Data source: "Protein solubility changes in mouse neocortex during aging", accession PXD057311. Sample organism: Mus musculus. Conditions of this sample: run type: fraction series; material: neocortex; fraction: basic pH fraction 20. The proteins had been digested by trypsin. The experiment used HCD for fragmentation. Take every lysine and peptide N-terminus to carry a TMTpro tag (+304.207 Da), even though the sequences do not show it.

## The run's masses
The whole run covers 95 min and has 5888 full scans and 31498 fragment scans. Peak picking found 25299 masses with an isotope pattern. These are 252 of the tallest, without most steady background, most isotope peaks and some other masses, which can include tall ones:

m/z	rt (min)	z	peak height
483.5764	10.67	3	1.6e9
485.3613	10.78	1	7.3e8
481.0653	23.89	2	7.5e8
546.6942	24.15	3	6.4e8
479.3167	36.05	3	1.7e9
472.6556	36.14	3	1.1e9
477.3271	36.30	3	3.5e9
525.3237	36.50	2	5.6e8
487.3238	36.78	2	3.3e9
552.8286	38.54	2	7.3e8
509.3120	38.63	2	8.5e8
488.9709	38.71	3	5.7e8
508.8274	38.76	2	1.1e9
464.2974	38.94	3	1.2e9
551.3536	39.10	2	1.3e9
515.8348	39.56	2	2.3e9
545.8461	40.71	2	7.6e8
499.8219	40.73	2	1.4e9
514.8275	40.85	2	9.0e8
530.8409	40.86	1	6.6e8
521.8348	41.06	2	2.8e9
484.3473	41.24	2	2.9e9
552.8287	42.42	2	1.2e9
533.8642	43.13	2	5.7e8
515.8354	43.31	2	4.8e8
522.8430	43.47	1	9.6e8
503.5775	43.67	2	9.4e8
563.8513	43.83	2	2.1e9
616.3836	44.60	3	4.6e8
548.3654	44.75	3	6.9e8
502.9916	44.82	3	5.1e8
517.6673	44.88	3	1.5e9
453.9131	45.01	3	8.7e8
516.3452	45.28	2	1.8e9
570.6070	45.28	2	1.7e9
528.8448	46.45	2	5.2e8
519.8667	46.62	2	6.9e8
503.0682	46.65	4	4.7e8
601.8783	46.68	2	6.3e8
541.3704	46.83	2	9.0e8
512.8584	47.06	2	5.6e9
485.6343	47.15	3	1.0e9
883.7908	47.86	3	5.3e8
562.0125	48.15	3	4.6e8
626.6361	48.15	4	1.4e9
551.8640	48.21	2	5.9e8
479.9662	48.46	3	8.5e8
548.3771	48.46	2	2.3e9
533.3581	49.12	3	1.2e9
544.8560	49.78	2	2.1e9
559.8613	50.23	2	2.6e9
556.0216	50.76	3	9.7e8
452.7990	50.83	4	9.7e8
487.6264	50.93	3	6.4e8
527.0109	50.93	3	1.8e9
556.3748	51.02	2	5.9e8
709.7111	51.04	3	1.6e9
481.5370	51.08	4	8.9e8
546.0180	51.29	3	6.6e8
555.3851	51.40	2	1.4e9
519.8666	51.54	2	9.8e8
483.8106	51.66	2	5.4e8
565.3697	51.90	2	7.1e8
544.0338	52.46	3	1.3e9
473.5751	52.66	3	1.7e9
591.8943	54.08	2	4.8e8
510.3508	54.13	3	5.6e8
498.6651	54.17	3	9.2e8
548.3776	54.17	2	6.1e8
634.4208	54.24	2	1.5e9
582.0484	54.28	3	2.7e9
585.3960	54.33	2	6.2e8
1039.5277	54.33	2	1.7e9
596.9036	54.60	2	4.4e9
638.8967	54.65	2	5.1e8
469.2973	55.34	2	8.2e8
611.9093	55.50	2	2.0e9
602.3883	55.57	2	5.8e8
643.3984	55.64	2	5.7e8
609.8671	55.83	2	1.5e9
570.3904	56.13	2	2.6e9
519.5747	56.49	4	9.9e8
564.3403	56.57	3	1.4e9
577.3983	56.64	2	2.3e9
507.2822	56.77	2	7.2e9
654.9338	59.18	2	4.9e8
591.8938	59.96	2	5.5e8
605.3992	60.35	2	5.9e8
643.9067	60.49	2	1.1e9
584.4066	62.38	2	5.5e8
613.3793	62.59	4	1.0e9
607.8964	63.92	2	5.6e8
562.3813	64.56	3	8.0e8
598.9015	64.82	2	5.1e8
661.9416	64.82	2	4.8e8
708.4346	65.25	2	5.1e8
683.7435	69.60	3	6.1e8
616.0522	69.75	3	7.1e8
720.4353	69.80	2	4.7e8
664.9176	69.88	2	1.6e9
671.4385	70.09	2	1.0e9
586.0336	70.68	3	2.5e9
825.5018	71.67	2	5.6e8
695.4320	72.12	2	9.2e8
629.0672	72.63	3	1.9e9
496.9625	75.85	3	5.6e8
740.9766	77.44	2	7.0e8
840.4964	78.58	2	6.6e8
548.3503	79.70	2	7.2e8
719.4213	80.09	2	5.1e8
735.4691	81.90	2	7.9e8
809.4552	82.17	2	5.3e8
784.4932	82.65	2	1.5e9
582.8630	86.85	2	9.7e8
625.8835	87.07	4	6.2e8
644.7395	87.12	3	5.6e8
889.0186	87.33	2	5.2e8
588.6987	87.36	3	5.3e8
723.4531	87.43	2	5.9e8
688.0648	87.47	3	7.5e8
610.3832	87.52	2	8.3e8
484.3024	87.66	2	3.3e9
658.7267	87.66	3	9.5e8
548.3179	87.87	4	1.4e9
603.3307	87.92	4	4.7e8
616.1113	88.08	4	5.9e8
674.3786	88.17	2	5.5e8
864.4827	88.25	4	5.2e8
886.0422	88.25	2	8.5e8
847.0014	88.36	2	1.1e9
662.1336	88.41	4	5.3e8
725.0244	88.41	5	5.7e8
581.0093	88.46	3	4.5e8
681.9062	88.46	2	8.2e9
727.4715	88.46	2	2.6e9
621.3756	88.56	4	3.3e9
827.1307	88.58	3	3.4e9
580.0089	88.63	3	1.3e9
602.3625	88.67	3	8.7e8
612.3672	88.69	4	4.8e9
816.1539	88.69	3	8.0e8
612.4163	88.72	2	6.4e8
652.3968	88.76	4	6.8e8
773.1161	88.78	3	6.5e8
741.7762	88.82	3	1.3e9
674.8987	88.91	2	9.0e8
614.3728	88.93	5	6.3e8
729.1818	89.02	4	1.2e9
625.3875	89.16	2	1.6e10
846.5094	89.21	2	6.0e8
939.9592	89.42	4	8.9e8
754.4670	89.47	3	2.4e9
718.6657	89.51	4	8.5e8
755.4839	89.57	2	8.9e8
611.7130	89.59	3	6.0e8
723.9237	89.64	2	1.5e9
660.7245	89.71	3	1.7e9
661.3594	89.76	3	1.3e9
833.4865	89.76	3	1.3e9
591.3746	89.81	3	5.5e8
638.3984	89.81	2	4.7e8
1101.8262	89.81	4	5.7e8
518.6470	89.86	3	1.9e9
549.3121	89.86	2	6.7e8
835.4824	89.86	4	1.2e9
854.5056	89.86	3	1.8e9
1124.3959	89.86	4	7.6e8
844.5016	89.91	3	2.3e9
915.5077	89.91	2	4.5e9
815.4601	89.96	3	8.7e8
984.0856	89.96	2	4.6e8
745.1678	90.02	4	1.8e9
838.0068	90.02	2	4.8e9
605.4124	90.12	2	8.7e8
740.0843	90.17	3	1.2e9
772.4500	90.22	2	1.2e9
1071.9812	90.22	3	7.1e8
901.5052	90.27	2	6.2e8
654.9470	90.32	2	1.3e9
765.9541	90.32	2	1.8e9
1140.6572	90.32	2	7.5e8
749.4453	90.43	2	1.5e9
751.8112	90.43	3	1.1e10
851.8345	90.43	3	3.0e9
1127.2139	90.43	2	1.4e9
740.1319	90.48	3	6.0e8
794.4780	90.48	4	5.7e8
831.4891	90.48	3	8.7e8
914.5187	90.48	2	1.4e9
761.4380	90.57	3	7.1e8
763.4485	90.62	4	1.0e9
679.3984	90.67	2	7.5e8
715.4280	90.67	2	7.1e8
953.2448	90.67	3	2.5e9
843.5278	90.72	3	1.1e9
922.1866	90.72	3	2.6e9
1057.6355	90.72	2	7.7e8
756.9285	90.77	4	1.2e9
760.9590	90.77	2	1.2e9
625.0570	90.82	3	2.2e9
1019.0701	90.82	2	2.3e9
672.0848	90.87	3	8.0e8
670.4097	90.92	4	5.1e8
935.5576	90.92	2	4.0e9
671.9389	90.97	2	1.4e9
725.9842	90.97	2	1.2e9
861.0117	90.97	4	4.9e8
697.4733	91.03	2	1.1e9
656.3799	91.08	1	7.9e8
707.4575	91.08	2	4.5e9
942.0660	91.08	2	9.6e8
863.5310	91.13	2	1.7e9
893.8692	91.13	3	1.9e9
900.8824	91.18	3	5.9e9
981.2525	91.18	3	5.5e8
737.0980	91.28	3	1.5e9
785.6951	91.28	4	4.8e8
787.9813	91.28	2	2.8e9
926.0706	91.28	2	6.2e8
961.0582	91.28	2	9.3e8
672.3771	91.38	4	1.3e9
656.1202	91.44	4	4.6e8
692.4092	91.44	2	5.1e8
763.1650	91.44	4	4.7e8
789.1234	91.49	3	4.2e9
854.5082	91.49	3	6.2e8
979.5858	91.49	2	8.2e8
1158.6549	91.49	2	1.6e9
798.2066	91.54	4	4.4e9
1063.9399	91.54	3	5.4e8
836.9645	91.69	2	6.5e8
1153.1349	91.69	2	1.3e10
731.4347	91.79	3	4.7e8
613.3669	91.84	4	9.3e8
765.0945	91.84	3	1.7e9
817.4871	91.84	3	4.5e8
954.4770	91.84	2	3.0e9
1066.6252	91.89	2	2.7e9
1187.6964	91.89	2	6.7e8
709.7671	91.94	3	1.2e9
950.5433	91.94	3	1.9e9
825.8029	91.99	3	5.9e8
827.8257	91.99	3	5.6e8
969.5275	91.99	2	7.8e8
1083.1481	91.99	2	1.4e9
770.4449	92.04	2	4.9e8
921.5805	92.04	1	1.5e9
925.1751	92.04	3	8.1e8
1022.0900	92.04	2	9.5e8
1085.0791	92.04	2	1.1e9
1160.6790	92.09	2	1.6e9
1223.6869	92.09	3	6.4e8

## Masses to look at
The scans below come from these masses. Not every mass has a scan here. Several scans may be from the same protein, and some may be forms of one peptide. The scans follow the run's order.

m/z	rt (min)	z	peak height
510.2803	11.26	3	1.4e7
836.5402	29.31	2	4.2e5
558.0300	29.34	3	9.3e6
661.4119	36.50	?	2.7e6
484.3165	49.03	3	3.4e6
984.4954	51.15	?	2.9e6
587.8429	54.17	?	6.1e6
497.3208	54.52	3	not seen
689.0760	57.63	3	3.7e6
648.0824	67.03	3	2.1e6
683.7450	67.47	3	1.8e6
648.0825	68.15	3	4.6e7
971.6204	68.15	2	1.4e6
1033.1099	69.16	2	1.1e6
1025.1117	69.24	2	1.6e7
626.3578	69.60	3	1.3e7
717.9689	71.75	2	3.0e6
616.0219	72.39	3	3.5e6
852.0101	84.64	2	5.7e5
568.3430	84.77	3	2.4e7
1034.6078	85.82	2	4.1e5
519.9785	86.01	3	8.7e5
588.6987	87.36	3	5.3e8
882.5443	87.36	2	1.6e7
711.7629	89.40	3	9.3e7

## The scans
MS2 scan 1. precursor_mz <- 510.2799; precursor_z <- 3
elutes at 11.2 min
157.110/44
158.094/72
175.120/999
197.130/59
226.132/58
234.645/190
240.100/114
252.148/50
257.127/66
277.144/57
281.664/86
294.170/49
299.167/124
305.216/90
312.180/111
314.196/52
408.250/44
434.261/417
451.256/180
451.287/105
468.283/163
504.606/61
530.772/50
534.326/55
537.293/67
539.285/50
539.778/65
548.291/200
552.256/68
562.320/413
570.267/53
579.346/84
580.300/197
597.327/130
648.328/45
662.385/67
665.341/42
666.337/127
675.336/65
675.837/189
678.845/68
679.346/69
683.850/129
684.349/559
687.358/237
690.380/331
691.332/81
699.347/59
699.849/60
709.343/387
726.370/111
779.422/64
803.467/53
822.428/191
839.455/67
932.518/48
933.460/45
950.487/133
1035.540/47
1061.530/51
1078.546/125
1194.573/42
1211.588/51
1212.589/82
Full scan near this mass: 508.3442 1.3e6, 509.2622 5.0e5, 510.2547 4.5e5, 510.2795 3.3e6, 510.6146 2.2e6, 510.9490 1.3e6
Top hit: EQQIEEHRR
Posterior probability: 99%
Fragment ions: 157.110 (y_1-H2O), 158.094 (y_1-NH3), 175.120 (y_1), 226.132 (y_3-NH3++), 234.645 (y_3++), 257.127 (int. QQ), 294.170 (int. HR), 299.167 (y_4++), 305.216 (whole tag), 314.196 (y_2-NH3), 434.261 (b_1), 451.256 (y_3-NH3), 468.283 (y_3), 504.606 (p-NH3+++), 534.326 (a_2), 539.285 (y_8-H2O++), 539.778 (y_8-NH3++), 548.291 (y_8++), 552.256 (int. EEHR), 562.320 (b_2), 580.300 (y_4-NH3), 597.327 (y_4), 662.385 (a_3), 690.380 (b_3), 709.343 (y_5-NH3), 726.370 (y_5), 803.467 (b_4), 822.428 (y_6-NH3), 839.455 (y_6), 950.487 (y_7-NH3), 1078.546 (y_8-NH3)

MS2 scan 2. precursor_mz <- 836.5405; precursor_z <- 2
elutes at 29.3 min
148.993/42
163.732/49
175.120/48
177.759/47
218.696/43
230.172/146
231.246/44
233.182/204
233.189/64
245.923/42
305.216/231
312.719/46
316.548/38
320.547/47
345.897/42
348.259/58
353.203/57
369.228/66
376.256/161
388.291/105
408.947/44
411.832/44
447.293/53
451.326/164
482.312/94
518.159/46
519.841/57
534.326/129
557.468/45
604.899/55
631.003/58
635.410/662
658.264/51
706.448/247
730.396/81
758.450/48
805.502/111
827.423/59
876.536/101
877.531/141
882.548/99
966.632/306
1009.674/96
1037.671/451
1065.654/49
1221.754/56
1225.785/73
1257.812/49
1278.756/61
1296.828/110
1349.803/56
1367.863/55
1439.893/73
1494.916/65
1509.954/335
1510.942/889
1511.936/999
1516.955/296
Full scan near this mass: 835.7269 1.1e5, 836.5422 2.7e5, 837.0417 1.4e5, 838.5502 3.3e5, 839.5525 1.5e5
Top hit: AASKAPSK
Posterior probability: 98%
Fragment ions: 305.216 (whole tag), 348.259 (a_1), 376.256 (b_1), 447.293 (b_2), 451.326 (y_1), 534.326 (b_3), 635.410 (y_3), 706.448 (y_4), 966.632 (b_4), 1009.674 (a_5), 1037.671 (b_5), 1221.754 (b_7), 1225.785 (y_6), 1296.828 (y_7)

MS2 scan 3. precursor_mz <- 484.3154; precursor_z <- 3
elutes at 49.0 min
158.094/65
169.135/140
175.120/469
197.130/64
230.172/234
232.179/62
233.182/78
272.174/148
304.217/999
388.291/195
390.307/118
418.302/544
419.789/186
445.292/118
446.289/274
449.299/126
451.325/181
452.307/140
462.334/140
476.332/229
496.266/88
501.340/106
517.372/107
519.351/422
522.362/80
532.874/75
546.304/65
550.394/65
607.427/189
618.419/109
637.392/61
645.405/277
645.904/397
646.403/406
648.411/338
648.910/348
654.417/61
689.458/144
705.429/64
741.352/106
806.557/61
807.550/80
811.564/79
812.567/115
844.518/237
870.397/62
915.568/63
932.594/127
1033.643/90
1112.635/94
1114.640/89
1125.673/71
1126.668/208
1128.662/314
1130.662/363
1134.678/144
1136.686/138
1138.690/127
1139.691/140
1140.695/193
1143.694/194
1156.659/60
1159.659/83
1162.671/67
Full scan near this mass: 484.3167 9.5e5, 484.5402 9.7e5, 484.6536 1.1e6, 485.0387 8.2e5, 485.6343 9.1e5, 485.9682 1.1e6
Top hit: LTPIDKR
Posterior probability: 90%
Fragment ions: 158.094 (y_1-NH3), 175.120 (y_1), 304.217 (y_2++), 390.307 (a_1), 418.302 (b_1), 501.340 (b_2-H2O), 519.351 (b_2), 607.427 (y_2), 705.429 (y_3-NH3), 844.518 (b_5), 915.568 (y_5-NH3), 932.594 (y_5), 1033.643 (y_6)

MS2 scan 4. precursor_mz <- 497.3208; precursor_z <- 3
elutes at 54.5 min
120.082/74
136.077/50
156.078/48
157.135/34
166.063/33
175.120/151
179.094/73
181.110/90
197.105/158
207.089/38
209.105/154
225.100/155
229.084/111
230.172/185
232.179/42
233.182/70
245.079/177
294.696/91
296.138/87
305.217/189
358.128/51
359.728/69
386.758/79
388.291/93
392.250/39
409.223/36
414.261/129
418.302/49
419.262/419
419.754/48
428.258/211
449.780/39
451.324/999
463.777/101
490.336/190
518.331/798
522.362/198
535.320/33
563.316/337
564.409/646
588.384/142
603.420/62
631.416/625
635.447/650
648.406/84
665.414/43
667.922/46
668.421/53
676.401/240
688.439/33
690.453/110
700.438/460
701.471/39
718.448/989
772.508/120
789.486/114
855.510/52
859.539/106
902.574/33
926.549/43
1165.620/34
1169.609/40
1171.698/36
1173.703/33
Top hit: NVLSHAIK
Posterior probability: 99%
Fragment ions: 181.110 (int. HA-CO), 197.105 (int. SH-CO), 207.089 (int. SH-H2O), 209.105 (int. HA), 225.100 (int. SH), 296.138 (int. SHA), 305.217 (whole tag), 386.758 (y_4++), 409.223 (int. LSHA), 419.262 (b_1), 428.258 (b_5++), 451.324 (y_1), 463.777 (b_6++), 490.336 (a_2), 518.331 (b_2), 564.409 (y_2), 603.420 (a_3), 631.416 (b_3), 635.447 (y_3), 690.453 (a_4), 700.438 (b_4-H2O), 718.448 (b_4), 772.508 (y_4), 855.510 (b_5), 859.539 (y_5), 926.549 (b_6)

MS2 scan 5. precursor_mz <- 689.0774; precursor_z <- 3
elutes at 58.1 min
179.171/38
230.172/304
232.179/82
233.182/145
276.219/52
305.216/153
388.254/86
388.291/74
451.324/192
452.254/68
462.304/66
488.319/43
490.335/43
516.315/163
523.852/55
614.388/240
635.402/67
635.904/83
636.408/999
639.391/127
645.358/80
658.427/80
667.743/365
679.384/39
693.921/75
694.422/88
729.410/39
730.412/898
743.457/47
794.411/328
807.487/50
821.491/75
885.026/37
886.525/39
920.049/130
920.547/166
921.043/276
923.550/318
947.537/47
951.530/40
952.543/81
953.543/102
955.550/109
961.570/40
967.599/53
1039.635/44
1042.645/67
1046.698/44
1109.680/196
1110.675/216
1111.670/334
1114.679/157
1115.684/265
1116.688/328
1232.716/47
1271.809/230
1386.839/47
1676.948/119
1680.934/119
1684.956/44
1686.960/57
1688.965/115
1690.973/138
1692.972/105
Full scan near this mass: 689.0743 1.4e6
Top hit: M[+15.9949]QVDPQKYK
Posterior probability: 99%
Fragment ions: 305.216 (whole tag), 451.324 (y_1), 452.254 (b_1), 516.315 (b_2-CH4SO), 523.852 (y_3++), 614.388 (y_2), 636.408 (y_5++), 658.427 (int. PQK), 667.743 (p-CH4SO+++), 679.384 (b_3), 693.921 (y_6++), 694.422 (y_6++ iso1), 730.412 (b_4-CH4SO), 743.457 (y_7++), 794.411 (b_4), 807.487 (y_8++), 821.491 (int. PQKY), 1046.698 (y_3), 1271.809 (y_5), 1386.839 (y_6)

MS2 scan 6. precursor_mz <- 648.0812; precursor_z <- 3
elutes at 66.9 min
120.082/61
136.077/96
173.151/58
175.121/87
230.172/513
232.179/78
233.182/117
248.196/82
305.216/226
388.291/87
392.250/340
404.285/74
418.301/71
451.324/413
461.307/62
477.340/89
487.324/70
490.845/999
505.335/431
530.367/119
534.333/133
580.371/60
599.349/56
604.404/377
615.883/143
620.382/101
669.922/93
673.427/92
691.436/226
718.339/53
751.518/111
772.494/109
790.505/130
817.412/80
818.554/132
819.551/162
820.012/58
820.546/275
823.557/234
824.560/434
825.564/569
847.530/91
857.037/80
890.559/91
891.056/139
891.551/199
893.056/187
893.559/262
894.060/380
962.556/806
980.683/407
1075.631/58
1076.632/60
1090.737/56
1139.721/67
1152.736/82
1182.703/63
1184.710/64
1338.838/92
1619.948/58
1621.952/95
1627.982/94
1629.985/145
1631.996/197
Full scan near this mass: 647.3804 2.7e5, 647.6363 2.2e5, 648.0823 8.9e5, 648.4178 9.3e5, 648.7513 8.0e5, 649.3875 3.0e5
Top hit: SIVSVGDPKK
Posterior probability: 99%
Fragment ions: 305.216 (whole tag), 392.250 (b_1), 451.324 (y_1), 477.340 (a_2), 487.324 (b_2-H2O), 490.845 (y_3++), 505.335 (b_2), 530.367 (int. PK), 604.404 (b_3), 669.922 (y_7++), 673.427 (b_4-H2O), 691.436 (b_4), 772.494 (b_5-H2O), 790.505 (b_5), 847.530 (b_6), 962.556 (b_7), 980.683 (y_3), 1152.736 (y_5), 1338.838 (y_7)

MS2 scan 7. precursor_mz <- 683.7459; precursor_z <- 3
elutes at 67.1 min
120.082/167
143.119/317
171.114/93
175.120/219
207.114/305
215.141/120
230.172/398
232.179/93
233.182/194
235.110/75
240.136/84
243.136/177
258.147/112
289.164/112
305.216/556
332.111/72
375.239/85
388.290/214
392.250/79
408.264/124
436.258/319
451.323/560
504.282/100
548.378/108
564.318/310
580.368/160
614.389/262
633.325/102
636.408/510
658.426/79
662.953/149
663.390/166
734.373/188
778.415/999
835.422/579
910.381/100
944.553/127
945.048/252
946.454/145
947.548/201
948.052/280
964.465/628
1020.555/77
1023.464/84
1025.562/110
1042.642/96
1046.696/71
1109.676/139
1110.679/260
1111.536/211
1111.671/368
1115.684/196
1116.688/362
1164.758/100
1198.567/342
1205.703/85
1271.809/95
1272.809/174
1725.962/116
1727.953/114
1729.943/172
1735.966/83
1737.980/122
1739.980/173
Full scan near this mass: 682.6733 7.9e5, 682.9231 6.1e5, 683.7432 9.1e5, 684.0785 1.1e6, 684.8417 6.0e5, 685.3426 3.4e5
Relative to scan 5, the neutral mass is about 15.99 Da lighter. Recurring here: scan 5's y_1, y_2, y_3, y_5 and y_5++. Shifted by that mass: that scan's b_1 to 436.258, b_3 to 663.390, b_4 to 778.415.
Top hit: MQVDPQKYK
Posterior probability: 99%
Fragment ions: 305.216 (whole tag), 408.264 (a_1), 436.258 (b_1), 451.323 (y_1), 564.318 (b_2), 614.389 (y_2), 636.408 (y_5++), 658.426 (int. PQK), 663.390 (b_3), 778.415 (b_4), 1046.696 (y_3), 1271.809 (y_5)

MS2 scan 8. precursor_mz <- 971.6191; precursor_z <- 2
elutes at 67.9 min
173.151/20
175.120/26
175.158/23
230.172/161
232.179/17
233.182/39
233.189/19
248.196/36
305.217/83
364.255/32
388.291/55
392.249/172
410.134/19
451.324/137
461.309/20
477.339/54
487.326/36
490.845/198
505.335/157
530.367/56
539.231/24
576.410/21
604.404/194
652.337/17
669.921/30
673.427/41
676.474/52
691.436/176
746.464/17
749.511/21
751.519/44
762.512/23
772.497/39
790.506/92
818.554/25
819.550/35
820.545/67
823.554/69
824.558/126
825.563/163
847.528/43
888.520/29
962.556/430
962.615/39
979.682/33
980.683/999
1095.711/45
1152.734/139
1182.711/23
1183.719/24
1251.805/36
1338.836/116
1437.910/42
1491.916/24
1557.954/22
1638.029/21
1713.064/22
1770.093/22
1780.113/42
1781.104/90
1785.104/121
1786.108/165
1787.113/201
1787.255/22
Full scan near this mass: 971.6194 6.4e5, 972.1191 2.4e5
The same neutral mass as scan 6, in a different charge state. Recurring here: scan 6's b_5, b_6, b_7, y_1, y_3, y_5, y_7 and y_7++.
Top hit: SIVSVGDPKK
Posterior probability: 99%
Fragment ions: 305.217 (whole tag), 364.255 (a_1), 392.249 (b_1), 451.324 (y_1), 477.339 (a_2), 487.326 (b_2-H2O), 505.335 (b_2), 530.367 (int. PK), 576.410 (a_3), 604.404 (b_3), 669.921 (y_7++), 673.427 (b_4-H2O), 691.436 (b_4), 746.464 (b_9++), 762.512 (a_5), 772.497 (b_5-H2O), 790.506 (b_5), 847.528 (b_6), 962.556 (b_7), 962.615 (p-H2O++), 980.683 (y_3), 1095.711 (y_4), 1152.734 (y_5), 1251.805 (y_6), 1338.836 (y_7), 1437.910 (y_8), 1491.916 (b_9)

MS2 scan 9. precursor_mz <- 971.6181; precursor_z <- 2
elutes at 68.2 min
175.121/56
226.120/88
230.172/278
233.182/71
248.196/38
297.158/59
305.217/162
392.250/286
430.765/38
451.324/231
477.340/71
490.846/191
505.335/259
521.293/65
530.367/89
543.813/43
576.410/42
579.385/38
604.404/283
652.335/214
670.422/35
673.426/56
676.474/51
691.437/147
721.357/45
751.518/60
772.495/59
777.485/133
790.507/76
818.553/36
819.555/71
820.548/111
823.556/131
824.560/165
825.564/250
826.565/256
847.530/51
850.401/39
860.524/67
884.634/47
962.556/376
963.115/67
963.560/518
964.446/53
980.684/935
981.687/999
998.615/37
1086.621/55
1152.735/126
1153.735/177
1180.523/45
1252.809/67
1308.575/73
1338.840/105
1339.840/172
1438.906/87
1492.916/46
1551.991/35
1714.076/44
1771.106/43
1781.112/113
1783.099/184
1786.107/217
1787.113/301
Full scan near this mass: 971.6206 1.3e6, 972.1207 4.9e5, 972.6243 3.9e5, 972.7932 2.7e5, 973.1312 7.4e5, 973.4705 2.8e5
The same neutral mass as scan 6, in a different charge state. Recurring here: that scan's b_4, b_5, b_6, b_7, y_1, y_3, y_5 and y_7.
Top hit: SIVSVGDPKK
Posterior probability: 99%
Fragment ions: 305.217 (whole tag), 392.250 (b_1), 451.324 (y_1), 477.340 (a_2), 505.335 (b_2), 576.410 (a_3), 604.404 (b_3), 673.426 (b_4-H2O), 691.437 (b_4), 772.495 (b_5-H2O), 790.507 (b_5), 847.530 (b_6), 962.556 (b_7), 963.115 (p-NH3++), 980.684 (y_3), 981.687 (y_3 iso1), 1152.735 (y_5), 1153.735 (y_5 iso1), 1338.840 (y_7), 1339.840 (y_7 iso1)

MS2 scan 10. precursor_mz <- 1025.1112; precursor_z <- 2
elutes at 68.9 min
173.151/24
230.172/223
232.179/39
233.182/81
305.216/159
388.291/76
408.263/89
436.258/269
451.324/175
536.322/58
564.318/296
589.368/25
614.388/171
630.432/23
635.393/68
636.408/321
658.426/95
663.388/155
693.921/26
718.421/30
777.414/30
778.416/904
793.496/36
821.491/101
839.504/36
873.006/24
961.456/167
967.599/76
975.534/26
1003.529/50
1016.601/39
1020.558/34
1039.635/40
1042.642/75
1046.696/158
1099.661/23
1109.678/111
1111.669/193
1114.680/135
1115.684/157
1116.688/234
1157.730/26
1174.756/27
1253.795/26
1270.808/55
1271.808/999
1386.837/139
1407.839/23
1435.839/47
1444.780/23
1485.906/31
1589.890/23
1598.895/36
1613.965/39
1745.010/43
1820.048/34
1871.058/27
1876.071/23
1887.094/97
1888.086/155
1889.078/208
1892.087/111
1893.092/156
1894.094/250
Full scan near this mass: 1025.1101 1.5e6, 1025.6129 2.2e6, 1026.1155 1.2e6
The same neutral mass as scan 7, in a different charge state, but 2 min later. Shared peaks include scan 7's b_2, b_3, b_4, y_1, y_2, y_3, y_5 and y_5++.
Top hit: MQVDPQKYK
Posterior probability: 99%
Fragment ions: 305.216 (whole tag), 408.263 (a_1), 436.258 (b_1), 451.324 (y_1), 536.322 (a_2), 564.318 (b_2), 614.388 (y_2), 635.393 (a_3), 636.408 (y_5++), 658.426 (int. PQK), 663.388 (b_3), 693.921 (y_6++), 718.421 (b_7++), 778.416 (b_4), 821.491 (int. PQKY), 975.534 (a_6), 1003.529 (b_6), 1016.601 (p-NH3++), 1046.696 (y_3), 1157.730 (y_4-NH3), 1174.756 (y_4), 1271.808 (y_5), 1386.837 (y_6), 1407.839 (a_7), 1435.839 (b_7), 1485.906 (y_7), 1598.895 (b_8), 1613.965 (y_8)

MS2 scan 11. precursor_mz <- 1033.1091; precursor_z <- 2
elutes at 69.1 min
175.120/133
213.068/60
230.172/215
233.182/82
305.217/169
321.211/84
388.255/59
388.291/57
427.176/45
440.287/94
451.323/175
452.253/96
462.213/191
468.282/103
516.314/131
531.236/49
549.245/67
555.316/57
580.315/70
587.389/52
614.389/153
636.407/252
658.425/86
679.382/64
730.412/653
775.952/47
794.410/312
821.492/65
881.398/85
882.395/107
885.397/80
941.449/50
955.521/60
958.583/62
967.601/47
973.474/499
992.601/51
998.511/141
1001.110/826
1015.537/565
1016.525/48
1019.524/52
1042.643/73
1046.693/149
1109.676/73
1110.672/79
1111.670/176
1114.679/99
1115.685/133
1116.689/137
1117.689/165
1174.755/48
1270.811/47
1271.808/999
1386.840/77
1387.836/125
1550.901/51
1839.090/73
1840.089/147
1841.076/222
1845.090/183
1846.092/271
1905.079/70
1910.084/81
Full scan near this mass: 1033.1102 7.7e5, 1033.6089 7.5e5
Same neutral mass as scan 5, in a different charge state, but 11 min later. Shared peaks include that scan's b_3, b_4, y_1, y_2, y_3, y_5, y_5++ and y_6.
Top hit: M[+15.9949]QVDPQKYK
Posterior probability: 99%
Fragment ions: 305.217 (whole tag), 451.323 (y_1), 452.253 (b_1), 516.314 (b_2-CH4SO), 580.315 (b_2), 614.389 (y_2), 636.407 (y_5++), 658.425 (int. PQK), 679.382 (b_3), 730.412 (b_4-CH4SO), 794.410 (b_4), 821.492 (int. PQKY), 955.521 (b_6-CH4SO), 1001.110 (p-CH4SO++), 1019.524 (b_6), 1046.693 (y_3), 1174.755 (y_4), 1271.808 (y_5), 1386.840 (y_6), 1387.836 (b_7-CH4SO), 1550.901 (b_8-CH4SO)

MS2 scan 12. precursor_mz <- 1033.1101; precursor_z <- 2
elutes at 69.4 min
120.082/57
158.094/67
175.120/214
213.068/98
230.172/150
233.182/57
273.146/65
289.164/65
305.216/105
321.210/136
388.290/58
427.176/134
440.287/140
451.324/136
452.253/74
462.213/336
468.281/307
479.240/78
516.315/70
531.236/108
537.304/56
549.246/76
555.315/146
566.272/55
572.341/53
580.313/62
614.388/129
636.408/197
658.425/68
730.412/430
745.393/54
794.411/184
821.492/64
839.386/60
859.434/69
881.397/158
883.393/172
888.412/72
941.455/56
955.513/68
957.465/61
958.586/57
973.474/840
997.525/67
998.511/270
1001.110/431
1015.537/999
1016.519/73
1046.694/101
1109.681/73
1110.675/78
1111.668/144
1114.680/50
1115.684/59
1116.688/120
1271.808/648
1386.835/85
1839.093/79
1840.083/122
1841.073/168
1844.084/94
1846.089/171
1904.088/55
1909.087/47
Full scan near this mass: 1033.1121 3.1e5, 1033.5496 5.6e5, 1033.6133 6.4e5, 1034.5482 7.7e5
Same precursor as scan 11 and at about the same time. The peaks in common include that scan's b_2, b_4, y_1, y_2, y_3, y_5, y_5++ and y_6.
Top hit: M[+15.9949]QVDPQKYK
Posterior probability: 99%
Fragment ions: 305.216 (whole tag), 451.324 (y_1), 452.253 (b_1), 516.315 (b_2-CH4SO), 580.313 (b_2), 614.388 (y_2), 636.408 (y_5++), 730.412 (b_4-CH4SO), 794.411 (b_4), 1001.110 (p-CH4SO++), 1046.694 (y_3), 1271.808 (y_5), 1386.835 (y_6)

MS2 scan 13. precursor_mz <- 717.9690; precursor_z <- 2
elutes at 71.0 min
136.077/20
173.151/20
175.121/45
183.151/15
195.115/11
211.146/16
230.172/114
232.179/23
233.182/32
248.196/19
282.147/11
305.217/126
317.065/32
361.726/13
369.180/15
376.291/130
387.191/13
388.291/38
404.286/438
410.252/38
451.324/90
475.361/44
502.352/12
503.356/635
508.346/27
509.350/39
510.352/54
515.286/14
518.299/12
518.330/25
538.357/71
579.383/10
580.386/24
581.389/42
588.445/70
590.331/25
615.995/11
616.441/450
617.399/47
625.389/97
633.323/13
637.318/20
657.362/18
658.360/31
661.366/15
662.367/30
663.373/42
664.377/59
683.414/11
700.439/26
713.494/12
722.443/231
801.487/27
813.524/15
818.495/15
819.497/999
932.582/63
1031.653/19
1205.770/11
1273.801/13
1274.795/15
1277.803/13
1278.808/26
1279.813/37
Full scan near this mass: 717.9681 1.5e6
Top hit: VVIPPSSK
Posterior probability: 99%
Fragment ions: 183.151 (int. IP-CO), 195.115 (int. PP), 211.146 (int. IP), 282.147 (int. PPS), 305.217 (whole tag), 361.726 (y_4++), 369.180 (int. PPSS), 376.291 (a_1), 404.286 (b_1), 410.252 (y_5++), 451.324 (y_1), 475.361 (a_2), 503.356 (b_2), 538.357 (y_2), 588.445 (a_3), 616.441 (b_3), 625.389 (y_3), 713.494 (b_4), 722.443 (y_4), 801.487 (y_5-H2O), 819.497 (y_5), 932.582 (y_6), 1031.653 (y_7)

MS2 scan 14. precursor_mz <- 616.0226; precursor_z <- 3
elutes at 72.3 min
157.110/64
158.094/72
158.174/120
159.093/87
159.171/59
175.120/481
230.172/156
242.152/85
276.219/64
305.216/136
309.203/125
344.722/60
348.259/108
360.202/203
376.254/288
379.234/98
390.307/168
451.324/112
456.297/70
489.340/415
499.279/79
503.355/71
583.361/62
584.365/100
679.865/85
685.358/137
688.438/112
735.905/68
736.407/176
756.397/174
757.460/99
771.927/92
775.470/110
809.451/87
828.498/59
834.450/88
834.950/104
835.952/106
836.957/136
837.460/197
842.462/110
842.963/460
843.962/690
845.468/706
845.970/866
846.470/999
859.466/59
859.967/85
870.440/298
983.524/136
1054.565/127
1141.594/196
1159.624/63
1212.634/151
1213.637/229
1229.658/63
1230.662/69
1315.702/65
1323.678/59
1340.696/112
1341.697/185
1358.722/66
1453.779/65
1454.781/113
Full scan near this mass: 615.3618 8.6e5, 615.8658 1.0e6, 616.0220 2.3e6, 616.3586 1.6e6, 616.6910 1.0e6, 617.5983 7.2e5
Top hit: ALQASALNAWRGQR
Posterior probability: 99%
Fragment ions: 157.110 (y_1-H2O), 158.094 (y_1-NH3), 159.093 (Imm-W), 175.120 (y_1), 305.216 (whole tag), 348.259 (a_1), 360.202 (y_3), 376.254 (b_1), 489.340 (b_2), 499.279 (y_4-NH3), 685.358 (y_5-NH3), 688.438 (b_4), 735.905 (y_13++), 756.397 (y_6-NH3), 757.460 (b_5-H2O), 775.470 (b_5), 828.498 (b_6-H2O), 870.440 (y_7-NH3), 983.524 (y_8-NH3), 1054.565 (y_9-NH3), 1141.594 (y_10-NH3), 1212.634 (y_11-NH3), 1229.658 (y_11), 1230.662 (y_11 iso1), 1340.696 (y_12-NH3), 1453.779 (y_13-NH3), 1454.781 (y_13-NH3 iso1)

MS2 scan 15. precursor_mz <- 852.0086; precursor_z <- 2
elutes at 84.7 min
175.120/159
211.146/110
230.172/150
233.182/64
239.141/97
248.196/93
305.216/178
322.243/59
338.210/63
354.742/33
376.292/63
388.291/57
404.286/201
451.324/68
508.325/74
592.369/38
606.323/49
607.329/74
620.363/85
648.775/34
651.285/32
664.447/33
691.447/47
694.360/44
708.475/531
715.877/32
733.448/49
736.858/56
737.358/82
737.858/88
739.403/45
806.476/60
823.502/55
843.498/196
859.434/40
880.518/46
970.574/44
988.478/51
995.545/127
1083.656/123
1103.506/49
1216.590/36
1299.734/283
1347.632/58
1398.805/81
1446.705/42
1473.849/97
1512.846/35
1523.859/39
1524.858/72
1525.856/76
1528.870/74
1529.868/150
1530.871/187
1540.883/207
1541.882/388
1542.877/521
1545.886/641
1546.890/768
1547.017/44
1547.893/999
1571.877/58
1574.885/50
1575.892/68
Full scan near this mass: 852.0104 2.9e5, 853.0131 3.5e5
Top hit: VSELFDKTR
Posterior probability: 99%
Fragment ions: 175.120 (y_1), 305.216 (whole tag), 376.292 (a_1), 404.286 (b_1), 592.369 (a_3), 620.363 (b_3), 691.447 (y_3-NH3), 708.475 (y_3), 733.448 (b_4), 806.476 (y_4-NH3), 823.502 (y_4), 843.498 (p-NH3++), 880.518 (b_5), 970.574 (y_5), 995.545 (b_6), 1083.656 (y_6), 1299.734 (y_8)

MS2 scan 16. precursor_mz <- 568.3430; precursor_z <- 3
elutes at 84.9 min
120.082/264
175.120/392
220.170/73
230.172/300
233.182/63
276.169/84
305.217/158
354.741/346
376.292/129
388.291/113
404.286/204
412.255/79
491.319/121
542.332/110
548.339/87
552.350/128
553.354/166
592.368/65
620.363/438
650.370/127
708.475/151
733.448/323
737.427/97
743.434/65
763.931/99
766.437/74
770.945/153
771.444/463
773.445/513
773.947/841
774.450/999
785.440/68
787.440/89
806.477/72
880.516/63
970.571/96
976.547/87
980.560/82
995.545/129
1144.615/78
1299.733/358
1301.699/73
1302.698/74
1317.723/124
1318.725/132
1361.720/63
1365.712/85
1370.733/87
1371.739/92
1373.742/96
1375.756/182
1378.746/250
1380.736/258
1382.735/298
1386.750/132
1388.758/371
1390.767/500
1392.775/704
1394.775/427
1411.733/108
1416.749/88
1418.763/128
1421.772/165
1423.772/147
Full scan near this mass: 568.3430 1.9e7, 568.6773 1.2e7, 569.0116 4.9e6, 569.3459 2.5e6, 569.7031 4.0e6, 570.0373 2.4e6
The same neutral mass as scan 15, at another charge and at about the same time. Recurring here: scan 15's b_3, b_4, b_5, b_6, y_1, y_3, y_5 and y_8.
Top hit: VSELFDKTR
Posterior probability: 99%
Fragment ions: 120.082 (Imm-F), 175.120 (y_1), 276.169 (y_2), 305.217 (whole tag), 354.741 (y_3++), 376.292 (a_1), 404.286 (b_1), 412.255 (y_4++), 491.319 (b_2), 542.332 (y_6++), 592.368 (a_3), 620.363 (b_3), 650.370 (y_8++), 708.475 (y_3), 733.448 (b_4), 806.477 (y_4-NH3), 880.516 (b_5), 970.571 (y_5), 995.545 (b_6), 1299.733 (y_8)

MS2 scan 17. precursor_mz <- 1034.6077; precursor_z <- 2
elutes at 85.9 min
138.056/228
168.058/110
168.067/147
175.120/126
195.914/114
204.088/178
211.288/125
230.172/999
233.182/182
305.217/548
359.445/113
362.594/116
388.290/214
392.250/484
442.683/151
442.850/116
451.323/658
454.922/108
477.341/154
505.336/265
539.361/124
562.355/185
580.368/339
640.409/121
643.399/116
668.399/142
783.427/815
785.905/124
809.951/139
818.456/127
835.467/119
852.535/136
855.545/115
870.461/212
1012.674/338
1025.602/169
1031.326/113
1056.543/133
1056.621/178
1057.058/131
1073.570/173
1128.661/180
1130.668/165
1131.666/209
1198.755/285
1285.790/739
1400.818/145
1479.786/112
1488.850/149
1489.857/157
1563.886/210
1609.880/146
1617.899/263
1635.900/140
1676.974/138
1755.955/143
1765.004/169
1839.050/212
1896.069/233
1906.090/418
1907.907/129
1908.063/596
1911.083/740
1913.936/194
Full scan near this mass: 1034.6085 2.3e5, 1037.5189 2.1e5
Top hit: SLYDSWKEK
Posterior probability: 99%
Fragment ions: 305.217 (whole tag), 392.250 (b_1), 451.323 (y_1), 477.341 (a_2), 505.336 (b_2), 562.355 (y_2-H2O), 580.368 (y_2), 640.409 (a_3), 643.399 (y_5++), 668.399 (b_3), 783.427 (b_4), 835.467 (int. SWKE), 870.461 (b_5), 1012.674 (y_3), 1025.602 (p-H2O++), 1056.543 (b_6), 1198.755 (y_4), 1285.790 (y_5), 1400.818 (y_6), 1488.850 (b_7), 1489.857 (b_7 iso1), 1563.886 (y_7), 1617.899 (b_8), 1676.974 (y_8)

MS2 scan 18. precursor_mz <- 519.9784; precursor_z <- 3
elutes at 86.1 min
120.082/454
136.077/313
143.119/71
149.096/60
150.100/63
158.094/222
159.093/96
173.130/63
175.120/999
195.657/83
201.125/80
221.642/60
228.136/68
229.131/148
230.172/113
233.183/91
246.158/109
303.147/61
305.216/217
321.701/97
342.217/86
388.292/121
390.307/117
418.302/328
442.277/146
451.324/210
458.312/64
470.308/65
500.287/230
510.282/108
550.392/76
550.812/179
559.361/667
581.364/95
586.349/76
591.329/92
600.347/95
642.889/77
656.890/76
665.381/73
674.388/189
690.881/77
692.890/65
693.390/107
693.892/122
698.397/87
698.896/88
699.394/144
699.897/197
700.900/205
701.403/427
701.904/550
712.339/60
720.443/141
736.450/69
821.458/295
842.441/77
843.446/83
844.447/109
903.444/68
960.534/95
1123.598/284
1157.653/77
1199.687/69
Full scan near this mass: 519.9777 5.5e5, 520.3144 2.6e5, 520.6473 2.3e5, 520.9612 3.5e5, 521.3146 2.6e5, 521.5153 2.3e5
Top hit: IYRFDTVIAR
Posterior probability: 99%
Fragment ions: 120.082 (Imm-F), 136.077 (Imm-Y), 158.094 (y_1-NH3), 173.130 (int. TV-CO), 175.120 (y_1), 201.125 (int. TV), 229.131 (y_2-NH3), 246.158 (y_2), 305.216 (whole tag), 342.217 (y_3-NH3), 390.307 (a_1), 418.302 (b_1), 458.312 (y_4), 500.287 (b_5++), 550.812 (b_6++), 559.361 (y_5), 581.364 (b_2), 600.347 (b_7++), 656.890 (b_8++), 674.388 (y_6), 720.443 (b_3-NH3), 821.458 (y_7), 960.534 (y_8-NH3), 1123.598 (y_9-NH3), 1199.687 (b_7)

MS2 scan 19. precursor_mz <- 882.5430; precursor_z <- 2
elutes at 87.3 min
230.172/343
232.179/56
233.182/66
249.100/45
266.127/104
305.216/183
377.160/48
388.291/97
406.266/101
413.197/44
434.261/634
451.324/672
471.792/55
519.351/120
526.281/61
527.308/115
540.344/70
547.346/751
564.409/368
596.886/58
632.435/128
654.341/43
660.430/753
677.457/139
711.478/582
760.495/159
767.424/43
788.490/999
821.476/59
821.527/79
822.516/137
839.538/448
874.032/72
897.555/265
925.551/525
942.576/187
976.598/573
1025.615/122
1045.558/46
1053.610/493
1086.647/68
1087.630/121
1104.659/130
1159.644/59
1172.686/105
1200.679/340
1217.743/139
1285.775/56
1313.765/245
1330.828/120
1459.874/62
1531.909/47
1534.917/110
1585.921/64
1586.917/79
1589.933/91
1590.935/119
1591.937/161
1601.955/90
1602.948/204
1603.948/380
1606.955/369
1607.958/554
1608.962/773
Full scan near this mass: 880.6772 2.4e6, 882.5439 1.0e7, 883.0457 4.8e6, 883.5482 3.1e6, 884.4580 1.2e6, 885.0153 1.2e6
Top hit: ELLQHQFLK
Posterior probability: 99%
Fragment ions: 266.127 (int. QH), 305.216 (whole tag), 406.266 (a_1), 413.197 (int. HQF), 434.261 (b_1), 451.324 (y_1), 519.351 (a_2), 526.281 (int. HQFL), 527.308 (b_6++), 547.346 (b_2), 564.409 (y_2), 632.435 (a_3), 660.430 (b_3), 711.478 (y_3), 760.495 (a_4), 788.490 (b_4), 821.527 (y_4-H2O), 822.516 (y_4-NH3), 839.538 (y_4), 874.032 (p-NH3++), 897.555 (a_5), 925.551 (b_5), 976.598 (y_5), 1025.615 (a_6), 1053.610 (b_6), 1087.630 (y_6-NH3), 1104.659 (y_6), 1172.686 (a_7), 1200.679 (b_7), 1217.743 (y_7), 1285.775 (a_8), 1313.765 (b_8), 1330.828 (y_8)

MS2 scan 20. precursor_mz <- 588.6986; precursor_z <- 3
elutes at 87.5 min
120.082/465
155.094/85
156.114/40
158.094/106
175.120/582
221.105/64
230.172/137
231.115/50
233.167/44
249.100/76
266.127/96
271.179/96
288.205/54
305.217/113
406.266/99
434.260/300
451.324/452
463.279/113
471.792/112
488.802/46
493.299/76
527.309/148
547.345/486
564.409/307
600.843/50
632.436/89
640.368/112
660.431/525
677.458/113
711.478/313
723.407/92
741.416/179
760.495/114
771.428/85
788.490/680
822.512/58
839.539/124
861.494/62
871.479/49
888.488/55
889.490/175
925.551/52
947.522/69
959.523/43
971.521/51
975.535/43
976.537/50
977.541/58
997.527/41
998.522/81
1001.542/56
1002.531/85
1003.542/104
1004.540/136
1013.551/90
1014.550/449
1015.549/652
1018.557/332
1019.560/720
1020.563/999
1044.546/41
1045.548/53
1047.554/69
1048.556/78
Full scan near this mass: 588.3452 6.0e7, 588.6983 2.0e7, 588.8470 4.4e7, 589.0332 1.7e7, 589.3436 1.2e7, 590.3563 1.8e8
Same neutral mass as scan 19, at another charge and at about the same time. Shared peaks include scan 19's b_3, b_4, b_5, b_6++, y_1, y_2, y_3 and y_4.
Top hit: ELLQHQFLK
Posterior probability: 99%
Fragment ions: 120.082 (Imm-F), 305.217 (whole tag), 406.266 (a_1), 434.260 (b_1), 451.324 (y_1), 463.279 (b_5++), 488.802 (y_5++), 527.309 (b_6++), 547.345 (b_2), 564.409 (y_2), 600.843 (b_7++), 632.436 (a_3), 660.431 (b_3), 711.478 (y_3), 760.495 (a_4), 788.490 (b_4), 822.512 (y_4-NH3), 839.539 (y_4), 925.551 (b_5)

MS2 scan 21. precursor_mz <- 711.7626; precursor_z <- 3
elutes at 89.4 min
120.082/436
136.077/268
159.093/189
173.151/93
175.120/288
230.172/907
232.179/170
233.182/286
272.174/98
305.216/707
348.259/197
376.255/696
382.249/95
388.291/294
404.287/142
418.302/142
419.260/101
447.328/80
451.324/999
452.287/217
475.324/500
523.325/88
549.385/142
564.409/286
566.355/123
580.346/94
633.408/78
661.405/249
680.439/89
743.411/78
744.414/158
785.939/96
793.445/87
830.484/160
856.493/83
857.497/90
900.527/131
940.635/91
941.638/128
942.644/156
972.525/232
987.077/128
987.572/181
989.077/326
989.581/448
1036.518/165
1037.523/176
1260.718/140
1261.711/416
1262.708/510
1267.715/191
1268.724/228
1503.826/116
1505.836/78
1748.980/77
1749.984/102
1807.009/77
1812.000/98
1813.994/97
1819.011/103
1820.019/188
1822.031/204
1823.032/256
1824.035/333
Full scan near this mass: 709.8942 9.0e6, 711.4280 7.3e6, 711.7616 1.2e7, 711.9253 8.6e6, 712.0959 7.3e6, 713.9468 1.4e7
Top hit: AVWMEDTKLK
Posterior probability: 99%
Fragment ions: 159.093 (Imm-W), 305.216 (whole tag), 348.259 (a_1), 376.255 (b_1), 447.328 (a_2), 451.324 (y_1), 475.324 (b_2), 549.385 (y_4++), 564.409 (y_2), 633.408 (a_3), 661.405 (b_3), 1036.518 (b_6), 1037.523 (b_6 iso1)

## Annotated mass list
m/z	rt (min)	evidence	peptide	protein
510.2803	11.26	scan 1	EQQIEEHRR	Dbn1
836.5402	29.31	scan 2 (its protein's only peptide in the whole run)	AASKAPSK	H1-0 (rests on one peptide)
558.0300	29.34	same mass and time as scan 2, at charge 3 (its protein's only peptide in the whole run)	AASKAPSK	H1-0 (rests on one peptide)
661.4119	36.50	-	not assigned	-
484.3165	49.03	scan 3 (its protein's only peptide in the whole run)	LTPIDKR	Trim24 (rests on one peptide)
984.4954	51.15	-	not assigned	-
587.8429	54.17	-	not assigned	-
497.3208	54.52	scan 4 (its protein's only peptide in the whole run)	NVLSHAIK	Dnajc28 (rests on one peptide)
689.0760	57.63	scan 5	M[+15.9949]QVDPQKYK	Slc25a3
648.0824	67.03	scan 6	SIVSVGDPKK	Pak1 (or a close relative)
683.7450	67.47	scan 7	MQVDPQKYK	Slc25a3
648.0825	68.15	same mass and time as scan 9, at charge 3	SIVSVGDPKK	Pak1 (or a close relative)
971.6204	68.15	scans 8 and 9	SIVSVGDPKK	Pak1 (or a close relative)
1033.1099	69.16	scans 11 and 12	M[+15.9949]QVDPQKYK	Slc25a3
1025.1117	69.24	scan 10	MQVDPQKYK	Slc25a3
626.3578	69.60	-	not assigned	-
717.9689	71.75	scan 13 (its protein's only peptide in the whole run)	VVIPPSSK	Mef2a (rests on one peptide)
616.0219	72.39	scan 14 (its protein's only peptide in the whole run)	ALQASALNAWRGQR	Aldoc (rests on one peptide)
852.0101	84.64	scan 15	VSELFDKTR	Snx6
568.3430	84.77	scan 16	VSELFDKTR	Snx6
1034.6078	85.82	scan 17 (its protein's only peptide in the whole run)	SLYDSWKEK	Folh1 (rests on one peptide)
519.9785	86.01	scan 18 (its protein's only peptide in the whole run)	IYRFDTVIAR	Pde4dip (or a close relative) (rests on one peptide)
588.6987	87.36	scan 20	ELLQHQFLK	Pak1
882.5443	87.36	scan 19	ELLQHQFLK	Pak1
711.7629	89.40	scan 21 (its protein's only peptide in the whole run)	AVWMEDTKLK	Acot9 (or a close relative) (rests on one peptide)

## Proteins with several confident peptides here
- Scans 6, 8, 9, 19 and 20: 2 peptides of Serine/threonine-protein kinase PAK 1 (Pak1, O88643). These scans cover residues 259-268 and 514-522 of its 545 residues. 1 of the peptides could also come from a close relative.